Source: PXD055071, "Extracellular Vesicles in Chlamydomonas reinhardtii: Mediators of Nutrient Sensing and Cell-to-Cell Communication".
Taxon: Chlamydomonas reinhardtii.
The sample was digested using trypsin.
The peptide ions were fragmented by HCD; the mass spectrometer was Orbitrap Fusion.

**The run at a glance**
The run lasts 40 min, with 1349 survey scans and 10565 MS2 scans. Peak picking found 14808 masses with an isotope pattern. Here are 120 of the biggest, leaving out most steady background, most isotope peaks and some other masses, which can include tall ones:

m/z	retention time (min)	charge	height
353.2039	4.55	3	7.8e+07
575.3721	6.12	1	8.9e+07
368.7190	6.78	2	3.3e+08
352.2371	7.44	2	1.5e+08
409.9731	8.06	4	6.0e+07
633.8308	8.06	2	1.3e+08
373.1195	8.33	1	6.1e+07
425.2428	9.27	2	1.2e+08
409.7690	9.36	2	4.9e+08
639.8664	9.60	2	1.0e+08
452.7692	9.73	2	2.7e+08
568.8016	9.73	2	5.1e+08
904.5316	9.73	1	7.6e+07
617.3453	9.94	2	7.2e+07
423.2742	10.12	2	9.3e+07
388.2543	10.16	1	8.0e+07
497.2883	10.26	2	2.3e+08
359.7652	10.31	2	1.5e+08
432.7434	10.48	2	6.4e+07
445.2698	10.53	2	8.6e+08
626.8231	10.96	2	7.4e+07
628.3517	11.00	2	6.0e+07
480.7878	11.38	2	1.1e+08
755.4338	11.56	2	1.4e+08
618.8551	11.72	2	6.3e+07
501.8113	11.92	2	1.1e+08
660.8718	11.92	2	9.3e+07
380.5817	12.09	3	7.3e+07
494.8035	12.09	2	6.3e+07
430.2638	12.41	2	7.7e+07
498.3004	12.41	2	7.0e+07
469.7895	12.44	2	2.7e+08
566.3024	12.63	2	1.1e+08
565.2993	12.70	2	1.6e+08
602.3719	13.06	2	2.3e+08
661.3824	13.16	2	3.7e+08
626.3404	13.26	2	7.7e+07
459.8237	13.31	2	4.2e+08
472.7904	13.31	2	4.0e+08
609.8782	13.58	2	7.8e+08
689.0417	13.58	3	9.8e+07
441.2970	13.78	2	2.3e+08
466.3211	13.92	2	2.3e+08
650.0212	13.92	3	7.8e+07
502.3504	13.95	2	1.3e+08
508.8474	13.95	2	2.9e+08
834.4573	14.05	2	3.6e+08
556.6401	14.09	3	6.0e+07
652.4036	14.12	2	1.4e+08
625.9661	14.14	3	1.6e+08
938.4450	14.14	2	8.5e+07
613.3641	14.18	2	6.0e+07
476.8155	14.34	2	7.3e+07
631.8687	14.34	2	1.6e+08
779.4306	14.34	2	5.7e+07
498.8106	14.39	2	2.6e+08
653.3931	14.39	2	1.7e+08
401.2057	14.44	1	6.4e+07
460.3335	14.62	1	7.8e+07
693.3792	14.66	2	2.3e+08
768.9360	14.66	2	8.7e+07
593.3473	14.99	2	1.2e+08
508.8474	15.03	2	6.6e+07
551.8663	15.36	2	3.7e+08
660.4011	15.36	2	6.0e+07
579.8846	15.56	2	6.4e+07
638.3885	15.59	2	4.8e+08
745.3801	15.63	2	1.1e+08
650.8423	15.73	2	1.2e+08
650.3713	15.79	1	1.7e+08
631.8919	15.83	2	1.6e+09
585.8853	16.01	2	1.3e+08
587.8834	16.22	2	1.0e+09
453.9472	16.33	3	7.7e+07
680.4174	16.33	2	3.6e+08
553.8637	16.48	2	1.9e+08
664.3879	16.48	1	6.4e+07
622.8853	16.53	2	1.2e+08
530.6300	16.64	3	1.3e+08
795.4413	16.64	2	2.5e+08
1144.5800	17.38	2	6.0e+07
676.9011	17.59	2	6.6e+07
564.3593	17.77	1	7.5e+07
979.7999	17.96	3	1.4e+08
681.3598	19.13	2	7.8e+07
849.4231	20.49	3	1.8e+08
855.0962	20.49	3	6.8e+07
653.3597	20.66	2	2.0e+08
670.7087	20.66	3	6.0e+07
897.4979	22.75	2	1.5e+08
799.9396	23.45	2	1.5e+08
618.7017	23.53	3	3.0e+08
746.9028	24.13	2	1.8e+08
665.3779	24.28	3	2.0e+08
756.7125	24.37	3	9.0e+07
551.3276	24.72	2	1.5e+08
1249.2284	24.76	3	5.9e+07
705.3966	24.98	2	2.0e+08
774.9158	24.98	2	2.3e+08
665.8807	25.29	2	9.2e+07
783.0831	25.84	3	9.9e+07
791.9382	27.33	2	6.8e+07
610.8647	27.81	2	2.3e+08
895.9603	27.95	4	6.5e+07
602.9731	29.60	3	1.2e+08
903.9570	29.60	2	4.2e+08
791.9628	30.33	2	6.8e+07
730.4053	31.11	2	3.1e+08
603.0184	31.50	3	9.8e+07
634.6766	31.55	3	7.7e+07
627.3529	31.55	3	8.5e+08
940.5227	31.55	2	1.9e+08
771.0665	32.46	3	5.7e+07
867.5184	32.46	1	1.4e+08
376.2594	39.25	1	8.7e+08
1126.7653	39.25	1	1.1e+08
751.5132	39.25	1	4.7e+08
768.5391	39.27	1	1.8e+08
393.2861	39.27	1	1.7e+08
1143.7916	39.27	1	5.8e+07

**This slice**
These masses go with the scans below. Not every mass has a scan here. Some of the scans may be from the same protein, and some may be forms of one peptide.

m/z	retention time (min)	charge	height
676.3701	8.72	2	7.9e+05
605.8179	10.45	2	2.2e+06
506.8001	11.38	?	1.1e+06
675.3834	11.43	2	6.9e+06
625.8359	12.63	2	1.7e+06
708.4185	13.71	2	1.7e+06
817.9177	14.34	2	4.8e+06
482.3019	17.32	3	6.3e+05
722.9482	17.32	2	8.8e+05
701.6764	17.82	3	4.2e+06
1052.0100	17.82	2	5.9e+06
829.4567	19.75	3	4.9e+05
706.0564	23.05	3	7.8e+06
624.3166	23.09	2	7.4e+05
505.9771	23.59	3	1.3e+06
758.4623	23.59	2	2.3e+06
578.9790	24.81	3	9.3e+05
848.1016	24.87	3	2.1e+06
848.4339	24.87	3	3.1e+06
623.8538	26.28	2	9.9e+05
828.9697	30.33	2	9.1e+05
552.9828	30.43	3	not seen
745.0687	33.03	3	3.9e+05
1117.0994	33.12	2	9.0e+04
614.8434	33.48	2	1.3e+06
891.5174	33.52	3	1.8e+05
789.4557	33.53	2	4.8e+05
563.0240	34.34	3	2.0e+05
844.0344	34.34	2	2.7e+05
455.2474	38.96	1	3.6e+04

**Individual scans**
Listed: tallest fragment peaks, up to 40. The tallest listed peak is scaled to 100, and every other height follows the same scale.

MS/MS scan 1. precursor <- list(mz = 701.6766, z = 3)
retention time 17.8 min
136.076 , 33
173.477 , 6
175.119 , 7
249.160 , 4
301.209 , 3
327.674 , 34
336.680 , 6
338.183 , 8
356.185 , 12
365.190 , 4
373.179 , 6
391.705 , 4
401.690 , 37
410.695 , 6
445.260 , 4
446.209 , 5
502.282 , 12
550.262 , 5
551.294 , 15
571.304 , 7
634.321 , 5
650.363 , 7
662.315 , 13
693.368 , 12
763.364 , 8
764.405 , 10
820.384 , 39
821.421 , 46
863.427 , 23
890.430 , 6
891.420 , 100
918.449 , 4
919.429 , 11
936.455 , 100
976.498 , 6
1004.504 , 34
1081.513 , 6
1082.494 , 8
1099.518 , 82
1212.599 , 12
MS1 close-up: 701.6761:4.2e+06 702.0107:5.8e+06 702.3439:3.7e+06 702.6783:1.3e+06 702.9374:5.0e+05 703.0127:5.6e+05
Fragment assignments: Imm-Y = 136.076 | y1 = 175.119 | b1 = 301.209 | y2 = 338.183 | b3 = 445.260 | b4 = 502.282 | y9 2+ = 550.262 | y4 = 551.294 | a5 = 634.321 | y5 = 650.363 | b5 = 662.315 | b6 = 763.364 | y6 = 764.405 | b7 = 820.384 | y7 = 821.421 | a8 = 863.427 | b8 = 891.420 | y8-NH3 = 919.429 | y8 = 936.455 | b9 = 1004.504 | y9-NH3 = 1082.494 | y9 = 1099.518 | y10 = 1212.599
Assignment: [TMT6plex]-AGSGC[Carbamidomethyl]TGALYN[Deamidated]GNVNVYR (99%)

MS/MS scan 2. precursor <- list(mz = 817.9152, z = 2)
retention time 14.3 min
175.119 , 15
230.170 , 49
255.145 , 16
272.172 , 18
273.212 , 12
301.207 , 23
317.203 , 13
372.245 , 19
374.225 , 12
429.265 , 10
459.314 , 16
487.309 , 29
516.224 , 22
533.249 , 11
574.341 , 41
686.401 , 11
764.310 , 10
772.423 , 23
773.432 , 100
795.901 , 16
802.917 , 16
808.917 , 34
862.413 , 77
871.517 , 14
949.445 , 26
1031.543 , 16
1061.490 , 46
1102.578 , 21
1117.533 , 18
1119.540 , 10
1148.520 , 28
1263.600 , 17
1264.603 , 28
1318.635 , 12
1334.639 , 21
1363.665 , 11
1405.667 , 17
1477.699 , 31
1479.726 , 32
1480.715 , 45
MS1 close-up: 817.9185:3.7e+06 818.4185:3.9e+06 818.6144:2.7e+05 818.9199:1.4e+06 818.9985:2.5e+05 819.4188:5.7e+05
Fragment assignments: y1 = 175.119 | tag ion = 230.170 | b1 = 317.203 | b2 = 374.225 | a3 = 459.314 | b3 = 487.309 | y4-NH3 = 516.224 | y4 = 533.249 | b4 = 574.341 | prec-H2O 2+ = 808.917 | b7 = 871.517 | b8 = 1031.543 | y9 = 1061.490 | b9 = 1102.578 | y10 = 1148.520 | y12 = 1318.635
Assignment: [TMT6plex]-SGLSPTVC[Carbamidomethyl]APC[Carbamidomethyl]TR (99%)

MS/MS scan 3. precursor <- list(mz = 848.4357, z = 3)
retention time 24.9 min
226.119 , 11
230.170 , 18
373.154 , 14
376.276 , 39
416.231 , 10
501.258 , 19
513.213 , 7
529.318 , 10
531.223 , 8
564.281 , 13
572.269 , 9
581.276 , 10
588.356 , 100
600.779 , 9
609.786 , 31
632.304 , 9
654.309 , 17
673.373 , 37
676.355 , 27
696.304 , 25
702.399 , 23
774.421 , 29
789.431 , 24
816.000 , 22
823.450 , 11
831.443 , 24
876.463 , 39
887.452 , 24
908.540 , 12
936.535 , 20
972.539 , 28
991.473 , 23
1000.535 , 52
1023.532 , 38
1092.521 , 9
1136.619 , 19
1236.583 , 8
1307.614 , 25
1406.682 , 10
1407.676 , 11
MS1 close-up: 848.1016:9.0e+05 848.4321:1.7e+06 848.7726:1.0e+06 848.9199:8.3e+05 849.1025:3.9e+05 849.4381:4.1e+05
Fragment assignments: tag ion = 230.170 | y1 = 376.276 | b2 = 416.231 | y3 = 588.356 | b5 = 673.373 | y4 = 702.399 | b6 = 774.421 | y5 = 789.431 | b7 = 831.443 | y6 = 876.463 | b8 = 991.473 | y7 = 1023.532 | b9 = 1092.521 | y8 = 1136.619 | b11 = 1236.583 | b12 = 1307.614 | b13 = 1406.682 | b13 13C = 1407.676
Assignment: [TMT6plex]-GESGLTGC[Carbamidomethyl]TSGAVLFSSNPDK[TMT6plex] with an M+1 precursor (99%)

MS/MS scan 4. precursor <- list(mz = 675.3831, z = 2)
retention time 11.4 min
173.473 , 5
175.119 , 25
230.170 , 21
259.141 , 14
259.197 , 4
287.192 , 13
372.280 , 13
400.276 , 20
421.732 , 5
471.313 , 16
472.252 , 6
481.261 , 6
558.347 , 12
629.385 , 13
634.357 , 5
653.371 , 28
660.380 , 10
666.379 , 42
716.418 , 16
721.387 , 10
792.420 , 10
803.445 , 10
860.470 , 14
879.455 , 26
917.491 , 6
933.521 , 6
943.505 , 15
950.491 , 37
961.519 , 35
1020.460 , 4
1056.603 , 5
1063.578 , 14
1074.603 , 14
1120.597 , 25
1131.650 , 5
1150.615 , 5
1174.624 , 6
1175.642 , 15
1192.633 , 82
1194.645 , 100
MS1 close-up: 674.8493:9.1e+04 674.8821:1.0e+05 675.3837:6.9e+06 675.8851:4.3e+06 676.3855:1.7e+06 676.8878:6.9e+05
Fragment assignments: y1 = 175.119 | tag ion = 230.170 | y2-NH3 = 259.141 | a1 = 259.197 | b1 = 287.192 | a2 = 372.280 | b2 = 400.276 | b3 = 471.313 | b4 = 558.347 | b5 = 629.385 | y6 = 634.357 | prec-H2O 2+ = 666.379 | b6 = 716.418 | y7 = 721.387 | y8 = 792.420 | b7 = 803.445 | b8 = 860.470 | y9 = 879.455 | a9 = 933.521 | b9-H2O = 943.505 | y10 = 950.491 | b9 = 961.519 | b10-H2O = 1056.603 | y11 = 1063.578 | b10 = 1074.603 | b11 = 1175.642
Assignment: [TMT6plex]-GLASASSGTITR (99%)

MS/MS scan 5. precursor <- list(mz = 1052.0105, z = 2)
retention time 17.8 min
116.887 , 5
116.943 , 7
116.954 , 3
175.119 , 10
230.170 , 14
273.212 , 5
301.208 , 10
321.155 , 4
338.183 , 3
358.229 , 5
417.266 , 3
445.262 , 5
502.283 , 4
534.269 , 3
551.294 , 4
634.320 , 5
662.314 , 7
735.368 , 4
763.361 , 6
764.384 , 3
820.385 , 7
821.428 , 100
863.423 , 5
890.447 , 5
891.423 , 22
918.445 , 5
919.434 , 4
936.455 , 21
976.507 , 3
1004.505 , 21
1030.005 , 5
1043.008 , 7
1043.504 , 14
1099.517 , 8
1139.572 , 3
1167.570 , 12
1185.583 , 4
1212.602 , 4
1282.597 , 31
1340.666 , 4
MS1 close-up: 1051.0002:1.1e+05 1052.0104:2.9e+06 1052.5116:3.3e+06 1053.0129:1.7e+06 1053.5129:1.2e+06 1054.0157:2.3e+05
The same neutral mass as scan 1, at another charge and at about the same time. Shared peaks include scan 1's b9, y1, y2, y4, y7, y8, y9 and y10.
Fragment assignments: y1 = 175.119 | tag ion = 230.170 | a1 = 273.212 | b1 = 301.208 | y2-NH3 = 321.155 | y2 = 338.183 | b2 = 358.229 | a3 = 417.266 | b3 = 445.262 | b4 = 502.283 | y4-NH3 = 534.269 | y4 = 551.294 | a5 = 634.320 | b5 = 662.314 | a6 = 735.368 | b6 = 763.361 | b7 = 820.385 | y7 = 821.428 | a8 = 863.423 | b8 = 891.423 | y8-NH3 = 919.434 | y8 = 936.455 | a9 = 976.507 | b9 = 1004.505 | prec-H2O 2+ = 1043.008 | prec-NH3 2+ = 1043.504 | y9 = 1099.517 | a10 = 1139.572 | b10 = 1167.570 | y10 = 1212.602 | b11 = 1282.597 | y12 = 1340.666
Assignment: [TMT6plex]-AGSGC[Carbamidomethyl]TGALYN[Deamidated]GNVNVYR (99%)

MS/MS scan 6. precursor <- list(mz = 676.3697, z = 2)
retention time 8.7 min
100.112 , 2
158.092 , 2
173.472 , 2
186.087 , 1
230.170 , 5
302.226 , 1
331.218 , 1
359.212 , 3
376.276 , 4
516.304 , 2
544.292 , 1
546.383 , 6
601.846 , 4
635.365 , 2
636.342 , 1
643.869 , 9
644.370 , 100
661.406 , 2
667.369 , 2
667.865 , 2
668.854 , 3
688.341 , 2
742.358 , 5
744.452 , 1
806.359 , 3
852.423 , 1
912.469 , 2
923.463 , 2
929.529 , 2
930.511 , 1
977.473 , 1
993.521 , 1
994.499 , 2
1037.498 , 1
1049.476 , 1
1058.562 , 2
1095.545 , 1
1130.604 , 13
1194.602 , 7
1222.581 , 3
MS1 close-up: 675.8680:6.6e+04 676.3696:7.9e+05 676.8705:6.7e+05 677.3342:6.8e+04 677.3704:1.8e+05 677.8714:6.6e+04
Fragment assignments: internal GQ-CO = 158.092 | internal GQ = 186.087 | tag ion = 230.170 | a1 = 331.218 | b1 = 359.212 | y1 = 376.276 | a3 = 516.304 | b3 = 544.292 | y3 = 546.383 | prec-CH4SO 2+ = 644.370 | y4 = 661.406 | prec-H2O 2+ = 667.369 | prec-H2O 2+ 13C = 667.865 | b5-CH4SO = 742.358 | b5 = 806.359 | y7-CH4SO = 929.529 | y7 = 993.521
Assignment: [TMT6plex]-EGQM[Oxidation]DAVK[TMT6plex] (98%)

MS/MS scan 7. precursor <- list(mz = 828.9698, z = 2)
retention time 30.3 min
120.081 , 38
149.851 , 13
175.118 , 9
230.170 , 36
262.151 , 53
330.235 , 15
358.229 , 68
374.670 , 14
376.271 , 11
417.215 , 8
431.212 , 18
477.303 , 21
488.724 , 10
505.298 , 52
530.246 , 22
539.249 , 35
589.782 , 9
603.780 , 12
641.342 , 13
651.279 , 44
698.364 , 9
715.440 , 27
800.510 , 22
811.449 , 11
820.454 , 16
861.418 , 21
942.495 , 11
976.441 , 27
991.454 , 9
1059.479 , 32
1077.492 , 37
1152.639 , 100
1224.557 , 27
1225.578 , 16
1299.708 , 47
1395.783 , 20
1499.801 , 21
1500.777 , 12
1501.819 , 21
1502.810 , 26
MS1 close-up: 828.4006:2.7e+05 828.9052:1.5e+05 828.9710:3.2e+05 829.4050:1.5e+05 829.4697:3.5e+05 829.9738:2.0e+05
Fragment assignments: Imm-F = 120.081 | y1 = 175.118 | tag ion = 230.170 | y2 = 262.151 | a1 = 330.235 | b1 = 358.229 | a2 = 477.303 | b2 = 505.298 | b4 = 715.440 | prec-NH3 2+ = 820.454 | y8 = 942.495 | y10 = 1152.639 | y11 = 1299.708 | b10 = 1395.783
Assignment: [TMT6plex]-QFPLLPNIQDSR (60%)

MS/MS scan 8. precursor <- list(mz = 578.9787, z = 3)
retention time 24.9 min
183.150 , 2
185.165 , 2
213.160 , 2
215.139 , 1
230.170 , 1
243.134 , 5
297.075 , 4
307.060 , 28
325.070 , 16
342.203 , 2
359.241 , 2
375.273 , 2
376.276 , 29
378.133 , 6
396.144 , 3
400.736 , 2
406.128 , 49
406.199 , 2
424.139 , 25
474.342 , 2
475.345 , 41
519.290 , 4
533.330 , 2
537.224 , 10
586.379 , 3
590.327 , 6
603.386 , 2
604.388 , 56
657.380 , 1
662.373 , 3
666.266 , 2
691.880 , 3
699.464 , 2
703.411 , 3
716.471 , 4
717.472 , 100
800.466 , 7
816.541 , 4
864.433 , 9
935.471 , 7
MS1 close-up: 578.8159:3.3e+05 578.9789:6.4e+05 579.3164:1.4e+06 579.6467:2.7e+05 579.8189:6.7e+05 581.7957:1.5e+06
Fragment assignments: tag ion = 230.170 | y8 2+ = 400.736 | y5 = 519.290 | b3 = 533.330 | y6 = 590.327 | b4 = 662.373 | y7 = 703.411 | y8 = 800.466 | b6 = 864.433 | b7 = 935.471
Assignment: [TMT6plex]-FVGESDAPLALSSGR (90%)

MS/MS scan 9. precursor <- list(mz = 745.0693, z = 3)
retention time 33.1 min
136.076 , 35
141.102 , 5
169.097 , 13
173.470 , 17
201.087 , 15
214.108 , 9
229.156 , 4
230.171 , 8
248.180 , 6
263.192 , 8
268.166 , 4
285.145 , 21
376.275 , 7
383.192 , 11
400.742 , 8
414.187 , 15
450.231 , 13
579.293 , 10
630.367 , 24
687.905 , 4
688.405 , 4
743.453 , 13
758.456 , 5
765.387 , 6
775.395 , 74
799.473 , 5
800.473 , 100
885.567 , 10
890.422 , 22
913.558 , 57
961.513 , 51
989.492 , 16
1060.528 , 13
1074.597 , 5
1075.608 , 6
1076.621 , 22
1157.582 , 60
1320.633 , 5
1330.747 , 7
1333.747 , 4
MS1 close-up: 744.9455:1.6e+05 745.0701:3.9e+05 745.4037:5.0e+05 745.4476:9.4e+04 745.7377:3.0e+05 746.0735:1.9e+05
Fragment assignments: Imm-Y = 136.076 | internal PA-CO = 141.102 | internal PA = 169.097 | internal AE = 201.087 | tag ion = 230.171 | internal PAV = 268.166 | internal PAVD = 383.192 | y4 = 450.231 | y11 2+ = 579.293 | b4 = 630.367 | b5 = 743.453 | y7 = 775.395 | b6 = 800.473 | a7 = 885.567 | y8 = 890.422 | b7 = 913.558 | y9 = 989.492 | y10 = 1060.528 | b8 = 1076.621 | y11 = 1157.582
Assignment: [TMT6plex]-SIAELGIYPAVDPLDSTSR (99%)

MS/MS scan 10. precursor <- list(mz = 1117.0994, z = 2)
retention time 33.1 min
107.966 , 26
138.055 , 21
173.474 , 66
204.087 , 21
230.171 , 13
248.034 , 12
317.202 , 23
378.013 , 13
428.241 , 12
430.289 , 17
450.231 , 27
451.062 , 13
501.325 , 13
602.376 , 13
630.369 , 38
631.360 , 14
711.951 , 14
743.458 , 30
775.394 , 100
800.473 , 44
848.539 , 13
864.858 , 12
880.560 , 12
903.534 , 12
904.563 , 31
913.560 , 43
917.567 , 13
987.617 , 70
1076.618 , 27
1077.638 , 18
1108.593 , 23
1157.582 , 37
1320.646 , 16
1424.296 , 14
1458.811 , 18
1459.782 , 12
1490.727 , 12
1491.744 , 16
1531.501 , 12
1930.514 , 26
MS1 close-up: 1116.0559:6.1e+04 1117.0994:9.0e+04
The same neutral mass as scan 9, at another charge and at about the same time. Recurring here: that scan's b4, b5, b6, b7, b8, y4, y7 and y11.
Fragment assignments: tag ion = 230.171 | b1 = 317.202 | b2 = 430.289 | y4 = 450.231 | b3 = 501.325 | a4 = 602.376 | b4 = 630.369 | b5 = 743.458 | y7 = 775.394 | b6 = 800.473 | b7 = 913.560 | b8 = 1076.618 | prec-NH3 2+ = 1108.593 | y11 = 1157.582 | y12 = 1320.646 | b12 = 1458.811
Assignment: [TMT6plex]-SIAELGIYPAVDPLDSTSR (99%)

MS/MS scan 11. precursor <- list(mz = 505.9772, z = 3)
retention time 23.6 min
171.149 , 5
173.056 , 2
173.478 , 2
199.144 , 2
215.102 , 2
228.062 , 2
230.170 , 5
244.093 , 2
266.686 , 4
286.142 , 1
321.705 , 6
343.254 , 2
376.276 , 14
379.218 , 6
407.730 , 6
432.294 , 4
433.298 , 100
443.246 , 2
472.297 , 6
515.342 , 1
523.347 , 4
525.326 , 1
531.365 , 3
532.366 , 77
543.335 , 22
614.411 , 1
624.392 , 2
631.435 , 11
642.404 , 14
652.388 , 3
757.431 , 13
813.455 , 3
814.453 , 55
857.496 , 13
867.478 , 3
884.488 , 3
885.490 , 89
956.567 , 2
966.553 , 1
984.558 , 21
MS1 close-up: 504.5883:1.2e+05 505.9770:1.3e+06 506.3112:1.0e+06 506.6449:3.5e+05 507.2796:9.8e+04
Fragment assignments: internal VV-CO = 171.149 | internal DG = 173.056 | internal VV = 199.144 | internal VD = 215.102 | tag ion = 230.170 | internal DGA = 244.093 | y3 2+ = 266.686 | internal AVD = 286.142 | b1 = 343.254 | y1 = 376.276 | y2 = 433.298 | b2 = 472.297 | a3 = 515.342 | b3-H2O = 525.326 | y3 = 532.366 | b3 = 543.335 | y4-NH3 = 614.411 | b4-H2O = 624.392 | y4 = 631.435 | b4 = 642.404 | b5 = 757.431 | b6 = 814.453 | y7-NH3 = 857.496 | b7-H2O = 867.478 | b7 = 885.490 | y8-NH3 = 956.567 | b8-H2O = 966.553 | b8 = 984.558
Assignment: [TMT6plex]-LEAVDGAVVGK[TMT6plex] (99%)

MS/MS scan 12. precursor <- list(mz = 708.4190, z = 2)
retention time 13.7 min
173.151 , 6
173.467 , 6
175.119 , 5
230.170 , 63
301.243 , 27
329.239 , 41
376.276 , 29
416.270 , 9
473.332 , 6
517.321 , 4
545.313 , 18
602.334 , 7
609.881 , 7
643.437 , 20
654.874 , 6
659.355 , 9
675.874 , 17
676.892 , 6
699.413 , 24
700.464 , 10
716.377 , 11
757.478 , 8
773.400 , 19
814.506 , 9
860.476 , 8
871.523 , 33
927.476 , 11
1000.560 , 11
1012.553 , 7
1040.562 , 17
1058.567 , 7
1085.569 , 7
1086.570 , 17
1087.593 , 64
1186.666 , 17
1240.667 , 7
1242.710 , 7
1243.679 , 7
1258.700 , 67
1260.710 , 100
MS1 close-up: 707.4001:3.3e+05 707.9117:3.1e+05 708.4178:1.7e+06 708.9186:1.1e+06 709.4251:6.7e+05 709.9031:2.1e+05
Fragment assignments: tag ion = 230.170 | a1 = 301.243 | b1 = 329.239 | y1 = 376.276 | b2 = 416.270 | a3 = 517.321 | b3 = 545.313 | b4 = 602.334 | y4 = 643.437 | b5 = 659.355 | prec-H2O 2+ = 699.413 | b6 = 716.377 | y6 = 757.478 | b7 = 773.400 | y7 = 814.506 | y8 = 871.523 | b9 = 927.476 | y9 = 1000.560 | b10 = 1040.562 | y10 = 1087.593
Assignment: [TMT6plex]-VSEGGGGPGLK[TMT6plex] (99%)

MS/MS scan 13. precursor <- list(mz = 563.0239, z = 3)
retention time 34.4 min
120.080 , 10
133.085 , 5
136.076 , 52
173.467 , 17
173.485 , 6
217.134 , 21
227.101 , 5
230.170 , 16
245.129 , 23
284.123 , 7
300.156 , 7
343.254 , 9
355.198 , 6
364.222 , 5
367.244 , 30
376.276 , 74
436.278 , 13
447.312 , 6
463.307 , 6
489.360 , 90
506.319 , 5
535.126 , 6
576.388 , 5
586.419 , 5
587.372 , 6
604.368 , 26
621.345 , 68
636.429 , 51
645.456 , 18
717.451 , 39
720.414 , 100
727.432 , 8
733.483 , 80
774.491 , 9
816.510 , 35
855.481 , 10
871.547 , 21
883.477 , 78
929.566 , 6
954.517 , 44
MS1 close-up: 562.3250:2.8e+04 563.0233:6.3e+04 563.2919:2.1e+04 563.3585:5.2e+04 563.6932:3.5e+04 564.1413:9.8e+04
Fragment assignments: Imm-F = 120.080 | tag ion = 230.170 | internal PEG = 284.123 | y1 = 376.276 | y6 2+ = 436.278 | y2 = 489.360 | b4 = 604.368 | y4 = 645.456 | b5 = 717.451 | y5 = 774.491 | b6 = 816.510 | y6 = 871.547
Assignment: [TMT6plex]-FGVALVPEGVLK[TMT6plex] (99%)

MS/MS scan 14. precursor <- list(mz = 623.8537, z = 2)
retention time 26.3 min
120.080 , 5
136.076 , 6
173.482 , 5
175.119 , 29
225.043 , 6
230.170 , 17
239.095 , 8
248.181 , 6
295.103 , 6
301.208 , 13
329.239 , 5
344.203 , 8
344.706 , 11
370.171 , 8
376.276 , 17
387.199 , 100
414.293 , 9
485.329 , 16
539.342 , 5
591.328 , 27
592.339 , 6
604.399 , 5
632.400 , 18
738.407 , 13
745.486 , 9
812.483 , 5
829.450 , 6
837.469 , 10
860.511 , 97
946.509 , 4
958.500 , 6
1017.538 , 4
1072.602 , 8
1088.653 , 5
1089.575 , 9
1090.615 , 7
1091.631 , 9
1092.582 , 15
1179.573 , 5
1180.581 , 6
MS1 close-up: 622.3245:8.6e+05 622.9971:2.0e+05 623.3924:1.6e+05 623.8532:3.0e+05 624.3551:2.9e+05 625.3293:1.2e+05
Fragment assignments: Imm-F = 120.080 | y1 = 175.119 | tag ion = 230.170 | b1 = 301.208 | y3-NH3 = 370.171 | y3 = 387.199 | b2 = 414.293 | b3 = 485.329 | b4 = 632.400 | b5 = 745.486 | b6 = 860.511 | y8 = 946.509 | b8 = 1072.602
Assignment: [TMT6plex]-ALAFIDPDR (99%)

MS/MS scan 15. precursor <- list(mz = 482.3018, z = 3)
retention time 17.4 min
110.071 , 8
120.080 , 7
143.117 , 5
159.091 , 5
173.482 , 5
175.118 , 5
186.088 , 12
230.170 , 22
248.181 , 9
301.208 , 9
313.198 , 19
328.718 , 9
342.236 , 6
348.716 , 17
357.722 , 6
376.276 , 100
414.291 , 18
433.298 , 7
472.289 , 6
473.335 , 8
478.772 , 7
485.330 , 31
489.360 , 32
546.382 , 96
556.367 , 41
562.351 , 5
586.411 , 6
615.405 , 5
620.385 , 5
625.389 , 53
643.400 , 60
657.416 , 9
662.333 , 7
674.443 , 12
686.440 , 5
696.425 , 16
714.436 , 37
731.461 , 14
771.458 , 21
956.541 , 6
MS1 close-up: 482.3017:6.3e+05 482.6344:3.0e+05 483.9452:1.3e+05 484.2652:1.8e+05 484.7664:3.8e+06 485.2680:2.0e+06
Fragment assignments: internal GQ = 186.088 | tag ion = 230.170 | b1 = 301.208 | y5-NH3 2+ = 357.722 | y1 = 376.276 | b2 = 414.291 | b3 = 485.330 | y2 = 489.360 | y3 = 546.382 | b4 = 556.367 | a5 = 615.405 | b5-H2O = 625.389 | b5 = 643.400 | y4-NH3 = 657.416 | y4 = 674.443 | a6 = 686.440 | b6-H2O = 696.425 | b6 = 714.436 | y5 = 731.461 | b7 = 771.458 | b9 = 956.541
Assignment: [TMT6plex]-AIAASAGQGLK[TMT6plex] (99%)

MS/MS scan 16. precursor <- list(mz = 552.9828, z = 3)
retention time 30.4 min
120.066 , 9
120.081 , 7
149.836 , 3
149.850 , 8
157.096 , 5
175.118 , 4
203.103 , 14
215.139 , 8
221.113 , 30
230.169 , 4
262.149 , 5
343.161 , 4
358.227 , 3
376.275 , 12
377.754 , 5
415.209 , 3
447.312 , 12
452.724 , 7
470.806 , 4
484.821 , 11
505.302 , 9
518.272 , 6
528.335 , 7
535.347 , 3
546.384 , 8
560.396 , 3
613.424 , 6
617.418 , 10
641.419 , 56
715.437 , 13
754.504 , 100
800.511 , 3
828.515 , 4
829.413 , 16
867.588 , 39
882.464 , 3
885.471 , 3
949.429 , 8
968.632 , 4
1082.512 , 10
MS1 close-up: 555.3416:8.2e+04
Fragment assignments: Imm-F = 120.081 | y1 = 175.118 | tag ion = 230.169 | y2 = 262.149 | b1 = 358.227 | y7 2+ = 415.209 | b4 = 715.437 | b5 = 828.515 | y7 = 829.413
Assignment: [TMT6plex]-QFPLLPNIQDSR (70%)

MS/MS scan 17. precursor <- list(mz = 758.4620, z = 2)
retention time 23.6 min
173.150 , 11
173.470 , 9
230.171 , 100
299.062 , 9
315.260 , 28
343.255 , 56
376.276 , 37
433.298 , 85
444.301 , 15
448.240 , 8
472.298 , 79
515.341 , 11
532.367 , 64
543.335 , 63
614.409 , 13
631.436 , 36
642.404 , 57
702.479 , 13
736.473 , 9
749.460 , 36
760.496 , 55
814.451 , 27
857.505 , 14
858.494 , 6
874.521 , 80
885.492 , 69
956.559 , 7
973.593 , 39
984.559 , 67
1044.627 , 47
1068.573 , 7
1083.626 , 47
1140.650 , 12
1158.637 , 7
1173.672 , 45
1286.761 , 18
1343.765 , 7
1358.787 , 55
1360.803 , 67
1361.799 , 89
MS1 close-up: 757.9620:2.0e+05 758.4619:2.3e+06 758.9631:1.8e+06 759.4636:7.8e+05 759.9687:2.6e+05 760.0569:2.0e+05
Same neutral mass as scan 11, in a different charge state and at about the same time. Shared peaks include that scan's b4, b6, b7, b8, y1, y2, y3 and y4.
Fragment assignments: tag ion = 230.171 | a1 = 315.260 | b1 = 343.255 | y1 = 376.276 | y2 = 433.298 | a2 = 444.301 | b2 = 472.298 | a3 = 515.341 | y3 = 532.367 | b3 = 543.335 | y4-NH3 = 614.409 | y4 = 631.436 | b4 = 642.404 | y5 = 702.479 | prec-H2O 2+ = 749.460 | b6 = 814.451 | y7 = 874.521 | b7 = 885.492 | y8-NH3 = 956.559 | y8 = 973.593 | b8 = 984.559 | y9 = 1044.627 | b9 = 1083.626 | b10 = 1140.650 | y10 = 1173.672
Assignment: [TMT6plex]-LEAVDGAVVGK[TMT6plex] (98%)

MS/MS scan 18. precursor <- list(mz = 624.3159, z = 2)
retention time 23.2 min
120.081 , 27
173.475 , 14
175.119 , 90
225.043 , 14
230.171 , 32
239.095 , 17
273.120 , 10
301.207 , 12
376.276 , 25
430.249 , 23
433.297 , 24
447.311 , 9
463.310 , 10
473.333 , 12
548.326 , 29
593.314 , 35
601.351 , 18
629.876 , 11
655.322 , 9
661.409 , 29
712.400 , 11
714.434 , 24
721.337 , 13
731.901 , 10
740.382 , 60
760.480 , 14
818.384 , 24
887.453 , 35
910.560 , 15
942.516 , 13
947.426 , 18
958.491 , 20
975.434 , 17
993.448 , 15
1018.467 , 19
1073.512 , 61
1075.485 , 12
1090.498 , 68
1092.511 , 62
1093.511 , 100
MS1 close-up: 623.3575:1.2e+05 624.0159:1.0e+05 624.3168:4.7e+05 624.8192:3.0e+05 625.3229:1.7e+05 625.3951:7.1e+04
Fragment assignments: Imm-F = 120.081 | y1 = 175.119 | tag ion = 230.171 | y2-NH3 = 273.120 | b1 = 301.207 | b2 = 430.249 | b3 = 593.314 | y5 = 655.322 | b4 = 740.382 | y6 = 818.384 | b5 = 887.453 | y7 = 947.426 | b6 = 958.491 | b7 = 1073.512
Assignment: [TMT6plex]-AEYFFADR (99%)

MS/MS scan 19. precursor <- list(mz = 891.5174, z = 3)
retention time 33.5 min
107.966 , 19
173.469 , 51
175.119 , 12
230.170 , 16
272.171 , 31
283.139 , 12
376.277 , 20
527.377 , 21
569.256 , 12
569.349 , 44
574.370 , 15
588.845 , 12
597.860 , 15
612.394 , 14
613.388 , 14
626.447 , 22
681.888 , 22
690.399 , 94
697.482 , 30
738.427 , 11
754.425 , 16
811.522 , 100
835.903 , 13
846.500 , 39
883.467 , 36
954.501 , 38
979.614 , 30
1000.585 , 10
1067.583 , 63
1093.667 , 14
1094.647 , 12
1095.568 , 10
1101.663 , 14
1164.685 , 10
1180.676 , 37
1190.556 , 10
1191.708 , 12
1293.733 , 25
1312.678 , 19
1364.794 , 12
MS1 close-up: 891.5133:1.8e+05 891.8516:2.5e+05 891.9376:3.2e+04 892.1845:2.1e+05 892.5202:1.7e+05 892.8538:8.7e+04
Fragment assignments: y1 = 175.119 | tag ion = 230.170 | y2 = 272.171 | internal ANP = 283.139 | b3 = 527.377 | y5 = 569.349 | b4 = 626.447 | b5 = 697.482 | y7 = 754.425 | b6 = 811.522 | y8 = 883.467 | y9 = 954.501 | b8 = 979.614 | y10 = 1067.583 | b9 = 1093.667 | y11 = 1180.676 | y12 = 1293.733 | y13 = 1364.794
Assignment: [TMT6plex]-VVVVANPANTNALILAENAPSIPR (99%)

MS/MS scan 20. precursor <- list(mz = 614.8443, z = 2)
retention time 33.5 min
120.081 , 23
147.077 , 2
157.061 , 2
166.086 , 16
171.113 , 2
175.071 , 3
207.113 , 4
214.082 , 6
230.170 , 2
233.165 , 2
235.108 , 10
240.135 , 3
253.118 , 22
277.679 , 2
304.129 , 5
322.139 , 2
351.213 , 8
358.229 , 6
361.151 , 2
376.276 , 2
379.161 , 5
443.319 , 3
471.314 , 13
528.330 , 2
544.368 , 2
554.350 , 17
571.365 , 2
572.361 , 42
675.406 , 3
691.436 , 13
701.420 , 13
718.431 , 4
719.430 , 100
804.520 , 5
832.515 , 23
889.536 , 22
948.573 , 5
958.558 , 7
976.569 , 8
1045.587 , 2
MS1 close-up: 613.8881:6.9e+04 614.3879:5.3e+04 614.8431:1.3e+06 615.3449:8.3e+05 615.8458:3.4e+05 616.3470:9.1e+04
Fragment assignments: Imm-F = 120.081 | internal SS-CO = 147.077 | internal SS-H2O = 157.061 | y1 = 166.086 | internal IG = 171.113 | internal SS = 175.071 | tag ion = 230.170 | y2-H2O = 235.108 | y2 = 253.118 | y3-H2O = 322.139 | b2 = 358.229 | y4-H2O = 379.161 | a3 = 443.319 | b3 = 471.314 | a4 = 544.368 | b4-H2O = 554.350 | b4 = 572.361 | a5 = 691.436 | b5-H2O = 701.420 | b5 = 719.430 | a6 = 804.520 | b6 = 832.515 | b7 = 889.536 | a8 = 948.573 | b8-H2O = 958.558 | b8 = 976.569 | b9-H2O = 1045.587
Assignment: [TMT6plex]-GAITFIGSSF (99%)

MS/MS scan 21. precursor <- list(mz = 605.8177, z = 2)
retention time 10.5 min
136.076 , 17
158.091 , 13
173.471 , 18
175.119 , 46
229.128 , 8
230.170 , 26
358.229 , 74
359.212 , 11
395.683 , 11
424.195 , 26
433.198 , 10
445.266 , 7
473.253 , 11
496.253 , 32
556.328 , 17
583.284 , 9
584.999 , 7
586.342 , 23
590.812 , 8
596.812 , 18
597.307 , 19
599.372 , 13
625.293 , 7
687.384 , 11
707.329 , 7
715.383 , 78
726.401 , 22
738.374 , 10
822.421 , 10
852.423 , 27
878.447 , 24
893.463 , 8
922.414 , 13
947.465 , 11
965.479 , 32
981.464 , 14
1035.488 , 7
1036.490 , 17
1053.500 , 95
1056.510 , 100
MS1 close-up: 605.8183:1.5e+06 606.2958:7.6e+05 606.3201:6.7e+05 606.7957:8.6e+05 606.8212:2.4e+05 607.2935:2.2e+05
Fragment assignments: Imm-Y = 136.076 | y1-NH3 = 158.091 | y1 = 175.119 | y2-NH3 = 229.128 | tag ion = 230.170 | b1 = 359.212 | a2 = 445.266 | b2 = 473.253 | y4 = 496.253 | b3 = 586.342 | prec-H2O 2+ = 596.812 | prec-NH3 2+ = 597.307 | y5 = 625.293 | a4 = 687.384 | b4 = 715.383 | y6 = 738.374 | y7 = 852.423 | b5 = 878.447 | b6-H2O = 947.465 | b6 = 965.479
Assignment: [TMT6plex]-ENLEYSAR (98%)

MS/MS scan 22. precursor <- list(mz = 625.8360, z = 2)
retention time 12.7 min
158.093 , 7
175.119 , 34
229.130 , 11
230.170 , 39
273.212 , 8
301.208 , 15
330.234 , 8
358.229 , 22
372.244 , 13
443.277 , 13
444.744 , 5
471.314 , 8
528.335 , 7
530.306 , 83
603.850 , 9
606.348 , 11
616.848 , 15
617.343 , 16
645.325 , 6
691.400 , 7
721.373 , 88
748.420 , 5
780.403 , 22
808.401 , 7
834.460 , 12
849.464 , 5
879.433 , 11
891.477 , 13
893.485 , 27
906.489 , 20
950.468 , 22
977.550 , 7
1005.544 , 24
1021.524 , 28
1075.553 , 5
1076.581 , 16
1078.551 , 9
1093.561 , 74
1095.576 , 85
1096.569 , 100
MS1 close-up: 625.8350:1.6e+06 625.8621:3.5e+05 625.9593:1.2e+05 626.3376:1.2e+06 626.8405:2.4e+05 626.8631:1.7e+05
Fragment assignments: y1-NH3 = 158.093 | y1 = 175.119 | y2-NH3 = 229.130 | tag ion = 230.170 | a1 = 273.212 | b1 = 301.208 | b2 = 372.244 | b3 = 443.277 | y5 = 530.306 | b4 = 606.348 | y6 = 645.325 | b5 = 721.373 | y7 = 808.401 | b6 = 834.460 | y8 = 879.433 | b7 = 891.477 | y9 = 950.468
Assignment: [TMT6plex]-AAAYDLGNAR (99%)

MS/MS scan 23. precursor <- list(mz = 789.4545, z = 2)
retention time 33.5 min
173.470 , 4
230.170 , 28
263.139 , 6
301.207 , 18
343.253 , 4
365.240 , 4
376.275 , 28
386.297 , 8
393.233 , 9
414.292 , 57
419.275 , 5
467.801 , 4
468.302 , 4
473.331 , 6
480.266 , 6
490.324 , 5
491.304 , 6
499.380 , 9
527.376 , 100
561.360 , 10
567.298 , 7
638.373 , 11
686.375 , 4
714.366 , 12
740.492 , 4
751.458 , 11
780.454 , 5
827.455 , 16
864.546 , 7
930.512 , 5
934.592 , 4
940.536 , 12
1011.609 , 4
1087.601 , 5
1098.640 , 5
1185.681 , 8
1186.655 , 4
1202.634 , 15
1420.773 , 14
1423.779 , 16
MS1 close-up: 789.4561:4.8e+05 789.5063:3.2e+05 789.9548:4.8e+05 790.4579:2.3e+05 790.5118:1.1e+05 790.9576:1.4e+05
Fragment assignments: tag ion = 230.170 | a1 = 365.240 | y1 = 376.275 | b1 = 393.233 | b2 = 480.266 | y2 = 491.304 | b3 = 567.298 | y3 = 638.373 | a4 = 686.375 | b4 = 714.366 | y4 = 751.458 | prec-H2O 2+ = 780.454 | b5 = 827.455 | y5 = 864.546 | b6 = 940.536 | y6 = 1011.609 | b7 = 1087.601 | y7 = 1098.640 | y8 = 1185.681 | b8 = 1202.634
Assignment: [TMT6plex]-YSSFILFDK[TMT6plex] (99%)

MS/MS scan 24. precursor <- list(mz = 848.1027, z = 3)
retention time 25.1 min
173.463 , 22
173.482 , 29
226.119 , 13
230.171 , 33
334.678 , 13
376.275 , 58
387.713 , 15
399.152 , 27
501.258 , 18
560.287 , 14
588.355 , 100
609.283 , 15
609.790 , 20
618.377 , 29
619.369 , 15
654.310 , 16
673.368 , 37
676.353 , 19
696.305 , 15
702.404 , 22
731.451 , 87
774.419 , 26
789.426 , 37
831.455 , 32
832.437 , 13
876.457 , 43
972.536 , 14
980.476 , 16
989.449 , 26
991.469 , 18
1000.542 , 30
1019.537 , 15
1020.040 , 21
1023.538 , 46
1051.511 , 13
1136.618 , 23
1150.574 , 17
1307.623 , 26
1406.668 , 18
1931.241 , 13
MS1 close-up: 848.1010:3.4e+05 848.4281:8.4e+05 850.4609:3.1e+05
Fragment assignments: tag ion = 230.171 | y1 = 376.275 | b4 = 560.287 | y3 = 588.355 | b5 = 673.368 | y4 = 702.404 | b6 = 774.419 | y5 = 789.426 | b7 = 831.455 | y6 = 876.457 | b8 = 991.469 | y7 = 1023.538 | y8 = 1136.618 | b12 = 1307.623 | b13 = 1406.668
Assignment: [TMT6plex]-GESGLTGC[Carbamidomethyl]TSGAVLFSSNPDK[TMT6plex] (99%)

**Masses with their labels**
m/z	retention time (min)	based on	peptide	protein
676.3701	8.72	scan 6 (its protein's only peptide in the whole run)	[TMT6plex]-EGQM[Oxidation]DAVK[TMT6plex]	Subunit of the ESCRT-III complex (A0A2K3DTX2) (rests on one peptide)
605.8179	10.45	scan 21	[TMT6plex]-ENLEYSAR	ABC transporter domain-containing protein (A0A2K3DT81)
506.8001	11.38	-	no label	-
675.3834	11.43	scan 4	[TMT6plex]-GLASASSGTITR	Uncharacterized protein (A0A2K3E0E1)
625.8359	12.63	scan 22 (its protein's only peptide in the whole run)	[TMT6plex]-AAAYDLGNAR	Leucine--tRNA ligase (A0A2K3DQF5) (rests on one peptide)
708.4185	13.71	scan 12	[TMT6plex]-VSEGGGGPGLK[TMT6plex]	Uncharacterized protein (A0A2K3E0E1)
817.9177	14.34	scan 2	[TMT6plex]-SGLSPTVC[Carbamidomethyl]APC[Carbamidomethyl]TR	ABC transporter domain-containing protein (A0A2K3DT81)
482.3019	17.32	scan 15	[TMT6plex]-AIAASAGQGLK[TMT6plex]	ABC transporter domain-containing protein (A0A2K3DT81)
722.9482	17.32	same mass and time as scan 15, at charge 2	[TMT6plex]-AIAASAGQGLK[TMT6plex]	ABC transporter domain-containing protein (A0A2K3DT81)
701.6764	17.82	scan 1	[TMT6plex]-AGSGC[Carbamidomethyl]TGALYN[Deamidated]GNVNVYR	Uncharacterized protein (A8ILD5)
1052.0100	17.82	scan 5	[TMT6plex]-AGSGC[Carbamidomethyl]TGALYN[Deamidated]GNVNVYR	Uncharacterized protein (A8ILD5)
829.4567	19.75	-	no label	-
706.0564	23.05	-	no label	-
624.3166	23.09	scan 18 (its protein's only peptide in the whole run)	[TMT6plex]-AEYFFADR	Inositol polyphosphate multikinase (A8IYR0) (rests on one peptide)
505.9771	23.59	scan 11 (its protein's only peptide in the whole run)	[TMT6plex]-LEAVDGAVVGK[TMT6plex]	E1 ubiquitin-activating enzyme (A8J1C1) (rests on one peptide)
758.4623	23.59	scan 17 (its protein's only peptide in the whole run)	[TMT6plex]-LEAVDGAVVGK[TMT6plex]	E1 ubiquitin-activating enzyme (A8J1C1) (rests on one peptide)
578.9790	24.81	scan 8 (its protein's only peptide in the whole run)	[TMT6plex]-FVGESDAPLALSSGR	FAD-binding PCMH-type domain-containing protein (A0A2K3DXI0) (rests on one peptide)
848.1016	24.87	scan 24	[TMT6plex]-GESGLTGC[Carbamidomethyl]TSGAVLFSSNPDK[TMT6plex]	Uncharacterized protein (A8ILD5)
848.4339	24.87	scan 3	[TMT6plex]-GESGLTGC[Carbamidomethyl]TSGAVLFSSNPDK[TMT6plex] with an M+1 precursor	Uncharacterized protein (A8ILD5)
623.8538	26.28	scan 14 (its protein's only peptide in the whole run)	[TMT6plex]-ALAFIDPDR	PDS (rests on one peptide)
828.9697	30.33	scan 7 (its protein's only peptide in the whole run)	[TMT6plex]-QFPLLPNIQDSR (uncertain)	Ion transport domain-containing protein (A0A2K3E314), if the peptide is right (rests on one peptide)
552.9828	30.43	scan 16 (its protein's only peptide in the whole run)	[TMT6plex]-QFPLLPNIQDSR (uncertain)	Ion transport domain-containing protein (A0A2K3E314), if the peptide is right (rests on one peptide)
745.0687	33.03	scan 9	[TMT6plex]-SIAELGIYPAVDPLDSTSR	ATP2
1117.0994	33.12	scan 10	[TMT6plex]-SIAELGIYPAVDPLDSTSR	ATP2
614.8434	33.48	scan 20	[TMT6plex]-GAITFIGSSF	Uncharacterized protein (A8ILD5)
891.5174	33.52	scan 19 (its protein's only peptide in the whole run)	[TMT6plex]-VVVVANPANTNALILAENAPSIPR	Malate dehydrogenase (A0A2K3E3Q0) (rests on one peptide)
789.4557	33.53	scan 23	[TMT6plex]-YSSFILFDK[TMT6plex]	ABC transporter domain-containing protein (A0A2K3DT81)
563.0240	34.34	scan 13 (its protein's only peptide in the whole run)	[TMT6plex]-FGVALVPEGVLK[TMT6plex]	Queuine tRNA-ribosyltransferase catalytic subunit 1 (A0A2K3D5N3) (rests on one peptide)
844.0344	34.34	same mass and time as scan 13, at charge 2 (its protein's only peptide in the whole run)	[TMT6plex]-FGVALVPEGVLK[TMT6plex]	Queuine tRNA-ribosyltransferase catalytic subunit 1 (A0A2K3D5N3) (rests on one peptide)
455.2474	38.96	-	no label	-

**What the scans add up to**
- Scans 1, 3, 5, 20 and 24: 3 peptides of Uncharacterized protein (CHLRE_12g488450v5, A8ILD5). These scans cover residues 153-170, 193-213 and 230-239 of its 474 residues.
- Scans 2, 15, 21 and 23: 4 peptides of ABC transporter domain-containing protein (CHLRE_05g241350v5, A0A2K3DT81). These scans cover residues 121-133, 677-684, 787-795 and 1405-1415 of its 1571 residues.
- Scans 4 and 12: 2 peptides of Uncharacterized protein (CHLRE_02g078450v5, A0A2K3E0E1). These scans cover residues 480-491 and 704-714 of its 725 residues.